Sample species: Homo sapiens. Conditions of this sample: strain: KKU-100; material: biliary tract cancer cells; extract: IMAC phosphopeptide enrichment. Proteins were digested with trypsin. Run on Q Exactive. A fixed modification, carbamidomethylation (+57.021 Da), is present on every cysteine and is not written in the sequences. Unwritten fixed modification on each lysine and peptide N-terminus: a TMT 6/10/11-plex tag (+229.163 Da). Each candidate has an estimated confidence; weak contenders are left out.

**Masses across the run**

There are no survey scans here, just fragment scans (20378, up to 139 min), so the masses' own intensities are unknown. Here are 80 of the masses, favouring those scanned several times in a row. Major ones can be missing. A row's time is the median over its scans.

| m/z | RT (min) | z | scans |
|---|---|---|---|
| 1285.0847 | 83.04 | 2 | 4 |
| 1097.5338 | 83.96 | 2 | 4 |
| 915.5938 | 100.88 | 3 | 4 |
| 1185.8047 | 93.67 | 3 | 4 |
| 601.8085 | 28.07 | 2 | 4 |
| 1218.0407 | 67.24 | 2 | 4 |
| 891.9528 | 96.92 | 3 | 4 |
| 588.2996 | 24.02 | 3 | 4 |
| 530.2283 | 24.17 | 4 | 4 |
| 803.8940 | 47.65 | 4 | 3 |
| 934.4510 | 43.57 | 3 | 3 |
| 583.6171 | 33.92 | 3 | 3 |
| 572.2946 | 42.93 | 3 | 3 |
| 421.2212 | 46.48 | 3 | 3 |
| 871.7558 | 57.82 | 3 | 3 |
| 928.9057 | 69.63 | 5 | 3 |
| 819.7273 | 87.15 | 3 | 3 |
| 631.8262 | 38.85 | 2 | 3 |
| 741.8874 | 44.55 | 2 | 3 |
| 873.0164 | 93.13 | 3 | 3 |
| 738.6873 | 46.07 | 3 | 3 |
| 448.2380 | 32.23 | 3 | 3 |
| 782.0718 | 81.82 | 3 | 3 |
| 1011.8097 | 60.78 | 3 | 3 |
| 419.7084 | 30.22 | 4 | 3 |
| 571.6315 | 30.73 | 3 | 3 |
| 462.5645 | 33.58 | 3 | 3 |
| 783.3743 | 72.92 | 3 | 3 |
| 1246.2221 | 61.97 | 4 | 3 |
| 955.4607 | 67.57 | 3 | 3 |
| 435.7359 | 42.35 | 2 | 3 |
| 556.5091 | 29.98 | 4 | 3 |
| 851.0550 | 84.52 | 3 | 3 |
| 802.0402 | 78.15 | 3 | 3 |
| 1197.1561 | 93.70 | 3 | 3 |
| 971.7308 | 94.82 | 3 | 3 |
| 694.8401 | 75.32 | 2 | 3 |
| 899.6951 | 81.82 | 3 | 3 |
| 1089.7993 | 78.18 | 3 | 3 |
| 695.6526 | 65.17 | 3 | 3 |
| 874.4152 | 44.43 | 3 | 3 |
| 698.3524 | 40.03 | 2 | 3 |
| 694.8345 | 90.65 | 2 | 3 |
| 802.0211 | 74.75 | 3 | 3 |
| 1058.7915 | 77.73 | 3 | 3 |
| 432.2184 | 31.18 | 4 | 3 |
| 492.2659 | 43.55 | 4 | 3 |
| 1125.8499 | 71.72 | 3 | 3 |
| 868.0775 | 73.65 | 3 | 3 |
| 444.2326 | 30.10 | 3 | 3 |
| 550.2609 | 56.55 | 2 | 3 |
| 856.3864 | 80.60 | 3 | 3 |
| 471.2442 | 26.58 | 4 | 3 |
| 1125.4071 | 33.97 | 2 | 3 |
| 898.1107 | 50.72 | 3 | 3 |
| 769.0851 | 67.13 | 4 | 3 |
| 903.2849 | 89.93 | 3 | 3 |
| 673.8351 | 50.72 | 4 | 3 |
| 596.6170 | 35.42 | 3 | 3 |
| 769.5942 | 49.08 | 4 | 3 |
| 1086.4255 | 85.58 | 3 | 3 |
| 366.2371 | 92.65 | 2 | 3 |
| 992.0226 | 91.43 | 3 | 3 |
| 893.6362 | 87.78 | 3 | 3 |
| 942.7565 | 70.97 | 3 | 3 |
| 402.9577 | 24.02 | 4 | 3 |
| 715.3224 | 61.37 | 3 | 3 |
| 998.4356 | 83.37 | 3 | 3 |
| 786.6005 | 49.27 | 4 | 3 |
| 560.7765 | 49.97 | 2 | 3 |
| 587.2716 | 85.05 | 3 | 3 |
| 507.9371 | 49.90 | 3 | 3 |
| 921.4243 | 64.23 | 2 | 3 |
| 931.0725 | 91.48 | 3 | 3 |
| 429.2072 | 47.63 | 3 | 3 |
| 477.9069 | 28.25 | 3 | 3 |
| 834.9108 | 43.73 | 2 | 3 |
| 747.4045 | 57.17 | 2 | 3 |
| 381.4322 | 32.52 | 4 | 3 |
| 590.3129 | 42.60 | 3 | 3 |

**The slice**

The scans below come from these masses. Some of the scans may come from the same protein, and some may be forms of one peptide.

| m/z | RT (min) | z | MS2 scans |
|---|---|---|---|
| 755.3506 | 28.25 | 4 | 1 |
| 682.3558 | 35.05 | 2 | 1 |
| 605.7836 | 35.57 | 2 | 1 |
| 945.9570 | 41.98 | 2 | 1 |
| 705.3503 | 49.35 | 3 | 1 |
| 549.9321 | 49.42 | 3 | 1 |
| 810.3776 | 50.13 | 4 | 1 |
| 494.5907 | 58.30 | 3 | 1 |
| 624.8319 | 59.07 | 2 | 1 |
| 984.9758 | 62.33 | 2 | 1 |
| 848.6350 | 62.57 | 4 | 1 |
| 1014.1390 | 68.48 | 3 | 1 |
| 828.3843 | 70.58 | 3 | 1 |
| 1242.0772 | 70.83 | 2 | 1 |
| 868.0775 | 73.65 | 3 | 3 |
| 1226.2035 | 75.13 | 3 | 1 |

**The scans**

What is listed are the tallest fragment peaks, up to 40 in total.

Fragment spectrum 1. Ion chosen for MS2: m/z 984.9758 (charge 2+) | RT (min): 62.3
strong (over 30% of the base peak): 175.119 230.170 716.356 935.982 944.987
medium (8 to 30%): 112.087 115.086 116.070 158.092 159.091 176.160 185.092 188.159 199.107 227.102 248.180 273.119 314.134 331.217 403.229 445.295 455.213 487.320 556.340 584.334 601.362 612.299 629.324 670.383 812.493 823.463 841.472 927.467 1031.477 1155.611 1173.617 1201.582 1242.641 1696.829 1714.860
Assignments:
y1	175.119
y3	403.229
y5	629.324
y6	716.356
y8	1031.477
y10	1201.582
b1	331.217
b2	487.320
b3	601.362
y1-NH3	158.092
y2-NH3	273.119
y5-NH3	612.299
b3-NH3	584.334
b4-H3PO4	670.383
b8-H3PO4	1155.611
b9-H3PO4	1242.641
precursor-H3PO4²⁺	935.982
int. SP	185.092
int. PE-CO	199.107
int. PE	227.102
int. ESP	314.134
int. PELD	455.213
Imm-R-NH3	112.087
Imm-W	159.091
tag ion	230.170
Peptide matches: {"TRNS[Phospho]GIWESPELDR": "99%"}
Protein: Rho guanine nucleotide exchange factor 11 (ARHGEF11, O15085)

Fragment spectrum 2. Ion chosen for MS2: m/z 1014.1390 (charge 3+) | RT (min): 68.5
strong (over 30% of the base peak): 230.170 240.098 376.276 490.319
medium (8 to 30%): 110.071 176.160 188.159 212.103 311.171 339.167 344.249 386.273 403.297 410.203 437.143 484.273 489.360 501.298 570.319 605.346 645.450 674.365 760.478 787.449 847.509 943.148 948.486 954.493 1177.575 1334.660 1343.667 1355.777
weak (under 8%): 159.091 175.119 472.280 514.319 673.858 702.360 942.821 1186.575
Assignments:
y1	376.276
y3	490.319
y4	605.346
b1	386.273
b2	501.298
y5-H3PO4	674.365
y6-H3PO4	787.449
y7-H3PO4²⁺	472.280
b2-NH3	484.273
b3-H3PO4	570.319
Imm-W	159.091
tag ion	230.170
Peptide matches: {"RDS[Phospho]GVGSGLEAQESWERLS[Phospho]DGGK at M+2": "45%", "RDSGVGS[Phospho]GLEAQESWERLS[Phospho]DGGK at M+2": "25%", "RDSGVGSGLEAQES[Phospho]WERLS[Phospho]DGGK at M+2": "10%"}
The peaks do not settle the modification site.
Protein: Sterol regulatory element-binding protein cleavage-activating protein (SCAP, Q12770), if the peptide is right

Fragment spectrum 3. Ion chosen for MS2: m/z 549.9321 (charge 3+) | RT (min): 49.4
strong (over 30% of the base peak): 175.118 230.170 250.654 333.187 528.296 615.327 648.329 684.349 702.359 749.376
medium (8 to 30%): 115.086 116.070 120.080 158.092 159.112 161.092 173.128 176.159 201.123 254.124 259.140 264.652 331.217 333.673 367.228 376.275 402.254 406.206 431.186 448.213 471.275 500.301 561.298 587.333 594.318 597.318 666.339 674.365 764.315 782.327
Assignments:
y1	175.118
y3	333.187
y4	448.213
y5	561.298
y6	648.329
y7	749.376
b1	331.217
b2	402.254
y1-NH3	158.092
y2-NH3	259.140
y4-NH3	431.186
b3-H3PO4	471.275
b4-H3PO4	528.296
b5-H3PO4	615.327
b6-H3PO4	702.359
b6-H2O	782.327
int. VT-CO	173.128
int. VT	201.123
tag ion	230.170
Peptide matches: {"TAS[Phospho]GSSVTSLDGTR": "95%"}
Protein: Protein NDRG1 (NDRG1, Q92597)

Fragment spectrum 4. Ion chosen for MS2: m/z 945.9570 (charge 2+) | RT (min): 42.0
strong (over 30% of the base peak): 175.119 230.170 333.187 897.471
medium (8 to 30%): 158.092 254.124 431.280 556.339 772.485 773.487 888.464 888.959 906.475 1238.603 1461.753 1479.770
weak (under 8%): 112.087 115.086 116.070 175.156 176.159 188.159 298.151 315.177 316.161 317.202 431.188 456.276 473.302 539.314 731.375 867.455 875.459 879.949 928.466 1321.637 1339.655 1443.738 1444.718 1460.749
Assignments:
y1	175.119
y3	333.187
b1	317.202
b2	473.302
y1-NH3	158.092
y3-H2O	315.177
y3-NH3	316.161
y4-NH3	431.188
y7-H3PO4	731.375
b2-NH3	456.276
b3-H2O	556.339
b13-H3PO4	1460.749
Imm-R-NH3	112.087
tag ion	230.170
Peptide matches: {"SRTASGSSVT[Phospho]SLDGTR": "20%", "SRT[Phospho]ASGSSVTSLDGTR": "20%", "SRTASGSSVTS[Phospho]LDGTR": "20%", "SRTASGSS[Phospho]VTSLDGTR": "10%"}
The peaks do not settle the modification site.
Protein: Protein NDRG1 (NDRG1, Q92597), if the peptide is right

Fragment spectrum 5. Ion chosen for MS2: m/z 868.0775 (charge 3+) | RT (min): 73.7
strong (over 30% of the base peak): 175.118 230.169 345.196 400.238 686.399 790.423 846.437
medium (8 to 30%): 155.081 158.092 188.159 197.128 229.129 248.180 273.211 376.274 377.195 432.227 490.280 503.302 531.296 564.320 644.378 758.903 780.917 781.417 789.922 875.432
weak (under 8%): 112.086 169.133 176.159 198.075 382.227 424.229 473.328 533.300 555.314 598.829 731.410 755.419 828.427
Assignments:
y1	175.118
y3	377.195
y4	490.280
y6	686.399
y10²⁺	564.320
b1	345.196
y1-NH3	158.092
y2-NH3	229.129
y7-H2O	755.419
y10-H2O²⁺	555.314
y11-H3PO4²⁺	598.829
y15-H3PO4²⁺	789.922
b6-H3PO4	828.427
int. PG	155.081
int. PV-CO	169.133
int. PV	197.128
Imm-R-NH3	112.086
tag ion	230.169
y15-H3PO4²⁺ isotope	790.423
Peptide matches: {"N[Deamidated]S[Phospho]VLSDPGLDS[Phospho]PRTSPVIMAR": "85%"}
Protein: Rho guanine nucleotide exchange factor 11 (ARHGEF11, O15085)

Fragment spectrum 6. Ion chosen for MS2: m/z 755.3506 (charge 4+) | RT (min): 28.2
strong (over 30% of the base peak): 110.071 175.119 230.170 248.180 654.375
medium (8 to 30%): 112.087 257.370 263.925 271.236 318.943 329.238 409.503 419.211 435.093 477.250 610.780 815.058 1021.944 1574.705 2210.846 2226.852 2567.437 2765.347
Assignments: -
Peptide matches: no peptide assigned

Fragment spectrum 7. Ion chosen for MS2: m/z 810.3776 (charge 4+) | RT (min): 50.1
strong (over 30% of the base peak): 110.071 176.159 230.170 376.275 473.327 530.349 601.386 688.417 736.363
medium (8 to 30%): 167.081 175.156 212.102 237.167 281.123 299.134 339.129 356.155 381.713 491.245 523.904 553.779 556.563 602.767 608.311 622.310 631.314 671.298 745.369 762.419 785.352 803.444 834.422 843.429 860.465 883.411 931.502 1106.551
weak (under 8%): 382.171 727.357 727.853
Assignments:
y1	376.275
y2	473.327
y2²⁺	237.167
y3	530.349
y4	601.386
y5	688.417
y6	803.444
y7	860.465
y8	931.502
b12³⁺	556.563
y12-NH3²⁺	622.310
b9-H3PO4²⁺	602.767
b10-H3PO4²⁺	671.298
b12-H3PO4²⁺	785.352
int. PN	212.102
int. PNS-H2O	281.123
int. PNS	299.134
int. PNSG	356.155
Imm-H	110.071
tag ion	230.170
Peptide matches: {"S[Phospho]RS[Phospho]HTSEGAHLDITPNSGAAGN[Deamidated]SAGPK": "90%"}
Protein: Protein NDRG1 (NDRG1, Q92597)

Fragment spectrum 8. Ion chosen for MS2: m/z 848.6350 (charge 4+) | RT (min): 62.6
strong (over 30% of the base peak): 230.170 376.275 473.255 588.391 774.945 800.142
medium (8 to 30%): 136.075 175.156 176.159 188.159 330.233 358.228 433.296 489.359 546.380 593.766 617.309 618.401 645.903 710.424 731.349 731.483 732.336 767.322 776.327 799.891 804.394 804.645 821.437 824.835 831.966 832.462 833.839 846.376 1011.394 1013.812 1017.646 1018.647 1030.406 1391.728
Assignments: -
Peptide matches: unidentified

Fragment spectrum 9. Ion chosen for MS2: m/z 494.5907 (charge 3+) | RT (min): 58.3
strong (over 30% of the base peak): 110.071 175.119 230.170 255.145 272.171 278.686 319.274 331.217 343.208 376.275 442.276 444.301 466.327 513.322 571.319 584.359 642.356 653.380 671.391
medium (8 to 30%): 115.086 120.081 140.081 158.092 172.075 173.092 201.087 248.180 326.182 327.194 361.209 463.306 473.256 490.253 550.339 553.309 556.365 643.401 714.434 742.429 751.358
Assignments:
y1	175.119
y2	272.171
y3	343.208
y4	442.276
y5	571.319
y6	642.356
b1	331.217
b2	444.301
y1-NH3	158.092
y2-NH3	255.145
y3-NH3	326.182
y5-H2O	553.309
b3-H3PO4	513.322
b4-H3PO4	584.359
b5-H3PO4	671.391
b5-H2O	751.358
b6-H3PO4	742.429
int. AE-CO	173.092
int. AE	201.087
tag ion	230.170
Peptide matches: {"TLS[Phospho]ASAAEVAPR": "95%"}
Protein: Tyrosine-protein phosphatase non-receptor type 21 (PTPN21, Q16825)

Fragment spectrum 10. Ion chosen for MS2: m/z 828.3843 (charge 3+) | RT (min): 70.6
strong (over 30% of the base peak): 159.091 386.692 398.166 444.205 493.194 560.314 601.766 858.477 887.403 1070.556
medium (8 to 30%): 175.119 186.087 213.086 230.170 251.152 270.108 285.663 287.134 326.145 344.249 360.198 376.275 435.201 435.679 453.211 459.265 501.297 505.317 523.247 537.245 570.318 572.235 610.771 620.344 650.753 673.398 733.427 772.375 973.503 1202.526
Assignments:
y1	175.119
y3	360.198
y4	459.265
y5	560.314
y6	673.398
y8	858.477
y9	973.503
y10	1070.556
b2	501.297
b2²⁺	251.152
b5²⁺	435.679
b6²⁺	493.194
b8²⁺	650.753
b3-H3PO4	570.318
b3-H3PO4²⁺	285.663
b5-H3PO4	772.375
b5-H3PO4²⁺	386.692
b6-H3PO4	887.403
b6-H3PO4²⁺	444.205
b7-H3PO4²⁺	537.245
b8-H3PO4	1202.526
b8-H3PO4²⁺	601.766
int. GQ	186.087
int. PD	213.086
int. PDG	270.108
int. PDGQ	398.166
Imm-W	159.091
tag ion	230.170
Peptide matches: {"RDS[Phospho]SDDWEIPDGQITVGQR": "95%"}
Protein: Serine/threonine-protein kinase B-raf (BRAF, P15056)

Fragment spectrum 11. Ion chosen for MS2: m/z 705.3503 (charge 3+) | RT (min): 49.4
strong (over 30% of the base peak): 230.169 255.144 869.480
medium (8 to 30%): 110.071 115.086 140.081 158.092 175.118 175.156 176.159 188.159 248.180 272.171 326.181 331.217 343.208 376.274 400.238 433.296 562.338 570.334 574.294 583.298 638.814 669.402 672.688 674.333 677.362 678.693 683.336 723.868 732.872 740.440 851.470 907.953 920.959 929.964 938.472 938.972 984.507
Assignments:
y1	175.118
y2	272.171
y3	343.208
y5	570.334
y6	669.402
y7	740.440
y8	869.480
y9	984.507
b1	331.217
y1-NH3	158.092
y2-NH3	255.144
y3-NH3	326.181
y8-H2O	851.470
b2-H3PO4	400.238
b6-H3PO4²⁺	574.294
b7-H3PO4²⁺	638.814
b8-H3PO4²⁺	674.333
b9-H3PO4²⁺	723.868
precursor-H3PO4³⁺	672.688
tag ion	230.169
Peptide matches: {"TS[Phospho]CKDDEAVVQAPR": "95%"}
Protein: Nuclear pore complex protein Nup214 (NUP214, P35658)

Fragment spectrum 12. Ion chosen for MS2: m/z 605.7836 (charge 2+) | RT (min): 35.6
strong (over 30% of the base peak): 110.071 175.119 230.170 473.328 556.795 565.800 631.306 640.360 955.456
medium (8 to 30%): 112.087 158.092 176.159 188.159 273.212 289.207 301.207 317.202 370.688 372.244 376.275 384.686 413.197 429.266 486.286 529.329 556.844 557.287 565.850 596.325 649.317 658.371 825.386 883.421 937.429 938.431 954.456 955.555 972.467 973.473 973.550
Assignments:
y1	175.119
y6	596.325
b1	317.202
y1-NH3	158.092
b5-H3PO4	631.306
b6-H3PO4²⁺	384.686
b7-H3PO4	825.386
b7-H3PO4²⁺	413.197
a1	289.207
precursor-H3PO4²⁺	556.795
Imm-H	110.071
Imm-R-NH3	112.087
tag ion	230.170
Peptide matches: {"SMS[Phospho]GGHGLR": "95%"}
Protein: Tuberin (TSC2, P49815)

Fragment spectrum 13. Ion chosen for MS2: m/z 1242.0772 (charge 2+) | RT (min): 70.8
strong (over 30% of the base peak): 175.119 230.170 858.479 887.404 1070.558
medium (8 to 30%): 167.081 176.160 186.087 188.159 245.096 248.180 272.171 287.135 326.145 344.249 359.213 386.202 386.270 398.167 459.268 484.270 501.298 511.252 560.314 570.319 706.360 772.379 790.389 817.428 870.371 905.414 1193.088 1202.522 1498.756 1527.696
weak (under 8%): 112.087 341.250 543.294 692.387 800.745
Same neutral mass as scan 10, at another charge and at about the same time. The peaks in common include scan 10's b2, y1, y4, y5, y8 and y10.
Assignments:
y1	175.119
y4	459.268
y5	560.314
y8	858.479
y10	1070.558
y13	1498.756
b1	386.270
b2	501.298
y5-NH3	543.294
b2-NH3	484.270
b3-H3PO4	570.319
b5-H3PO4	772.379
b6-H3PO4	887.404
b8-H3PO4	1202.522
b11-H3PO4	1527.696
precursor-H3PO4²⁺	1193.088
int. GQ	186.087
int. TVGQ	386.202
int. PDGQ	398.167
int. PDGQI	511.252
Imm-R-NH3	112.087
tag ion	230.170
Peptide matches: {"RDS[Phospho]SDDWEIPDGQITVGQR": "70%", "RDSS[Phospho]DDWEIPDGQITVGQR": "30%"}
The peaks do not settle the modification site.
Protein: Serine/threonine-protein kinase B-raf (BRAF, P15056)

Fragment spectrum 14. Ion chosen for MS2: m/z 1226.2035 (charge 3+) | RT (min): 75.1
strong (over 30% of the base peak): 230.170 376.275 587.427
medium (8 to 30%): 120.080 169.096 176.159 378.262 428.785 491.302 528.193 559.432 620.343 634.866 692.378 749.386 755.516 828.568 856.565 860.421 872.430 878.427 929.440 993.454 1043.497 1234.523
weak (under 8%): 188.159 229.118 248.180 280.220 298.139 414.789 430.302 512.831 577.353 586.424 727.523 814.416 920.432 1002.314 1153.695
Assignments: -
Peptide matches: unassigned

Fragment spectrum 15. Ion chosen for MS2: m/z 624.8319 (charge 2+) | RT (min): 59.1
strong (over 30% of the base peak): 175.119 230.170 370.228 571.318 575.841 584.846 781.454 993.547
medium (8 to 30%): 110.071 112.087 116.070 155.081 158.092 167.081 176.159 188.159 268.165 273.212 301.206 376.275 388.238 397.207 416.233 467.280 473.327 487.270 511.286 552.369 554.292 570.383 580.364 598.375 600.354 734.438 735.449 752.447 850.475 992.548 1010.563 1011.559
Assignments:
y1	175.119
y5	571.318
y7	781.454
b1	301.206
y1-NH3	158.092
y5-NH3	554.292
y8-H3PO4	850.475
b2-H3PO4	370.228
b3-H3PO4	467.280
b4-H3PO4	580.364
b6-H3PO4	734.438
a1	273.212
precursor-H3PO4²⁺	575.841
int. PG	155.081
int. LPG	268.165
int. PGLE	397.207
Imm-R-NH3	112.087
tag ion	230.170
Peptide matches: {"AS[Phospho]PLPGLER": "99%"}
Protein: Serine/threonine-protein kinase MARK2 (MARK2, Q7KZI7)

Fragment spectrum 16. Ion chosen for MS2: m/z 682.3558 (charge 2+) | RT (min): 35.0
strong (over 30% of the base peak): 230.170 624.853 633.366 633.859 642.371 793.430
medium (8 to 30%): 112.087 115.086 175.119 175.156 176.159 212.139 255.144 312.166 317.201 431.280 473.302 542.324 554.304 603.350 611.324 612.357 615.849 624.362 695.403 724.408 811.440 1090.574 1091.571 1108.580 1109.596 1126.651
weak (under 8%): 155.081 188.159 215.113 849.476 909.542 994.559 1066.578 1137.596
Assignments:
y1	175.119
y6	554.304
y7	611.324
y8	724.408
b1	317.201
b2	473.302
y2-NH3	255.144
y3-NH3	312.166
y9-H3PO4	793.430
b3-H3PO4	542.324
b9-H3PO4	994.559
precursor-H3PO4²⁺	633.366
Imm-R-NH3	112.087
tag ion	230.170
Peptide matches: {"SRS[Phospho]LGPGAGPR": "98%"}
Protein: Endonuclease III-like protein 1 (NTHL1, P78549)

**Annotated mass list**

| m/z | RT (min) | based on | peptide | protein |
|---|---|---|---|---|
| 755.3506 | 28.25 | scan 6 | no label | - |
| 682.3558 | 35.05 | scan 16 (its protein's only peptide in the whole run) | SRS[Phospho]LGPGAGPR | NTHL1 (rests on one peptide) |
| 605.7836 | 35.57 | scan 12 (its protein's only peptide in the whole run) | SMS[Phospho]GGHGLR | TSC2 (rests on one peptide) |
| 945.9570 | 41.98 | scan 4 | SRTASGSSVT[Phospho]SLDGTR (only a guess) | NDRG1, if the peptide is right |
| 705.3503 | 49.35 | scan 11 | TS[Phospho]CKDDEAVVQAPR | NUP214 |
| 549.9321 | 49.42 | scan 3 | TAS[Phospho]GSSVTSLDGTR | NDRG1 |
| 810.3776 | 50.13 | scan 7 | S[Phospho]RS[Phospho]HTSEGAHLDITPNSGAAGN[Deamidated]SAGPK | NDRG1 |
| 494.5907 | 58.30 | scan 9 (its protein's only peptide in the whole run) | TLS[Phospho]ASAAEVAPR | PTPN21 (rests on one peptide) |
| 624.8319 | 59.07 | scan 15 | AS[Phospho]PLPGLER | MARK2 |
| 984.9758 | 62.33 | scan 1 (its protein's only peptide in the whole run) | TRNS[Phospho]GIWESPELDR | ARHGEF11 (rests on one peptide) |
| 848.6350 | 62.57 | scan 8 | no label | - |
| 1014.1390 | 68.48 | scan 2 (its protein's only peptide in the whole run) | RDS[Phospho]GVGSGLEAQESWERLS[Phospho]DGGK at M+2 (only a guess) | SCAP, if the peptide is right (rests on one peptide) |
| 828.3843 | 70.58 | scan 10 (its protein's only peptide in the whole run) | RDS[Phospho]SDDWEIPDGQITVGQR | BRAF (rests on one peptide) |
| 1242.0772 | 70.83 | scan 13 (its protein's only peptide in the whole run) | RDS[Phospho]SDDWEIPDGQITVGQR (site uncertain) | BRAF (rests on one peptide) |
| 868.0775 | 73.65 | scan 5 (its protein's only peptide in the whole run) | N[Deamidated]S[Phospho]VLSDPGLDS[Phospho]PRTSPVIMAR | ARHGEF11 (rests on one peptide) |
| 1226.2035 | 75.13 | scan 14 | no label | - |

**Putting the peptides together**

- Scans 1 and 5: 2 peptides of Rho guanine nucleotide exchange factor 11 (ARHGEF11, O15085). These scans cover residues 241-261 and 1292-1305 of its 1522 residues.
- Scans 3 and 7: 2 peptides of Protein NDRG1 (NDRG1, Q92597). These scans cover residues 328-341 and 362-388 of its 394 residues. Scan 4 may belong here too.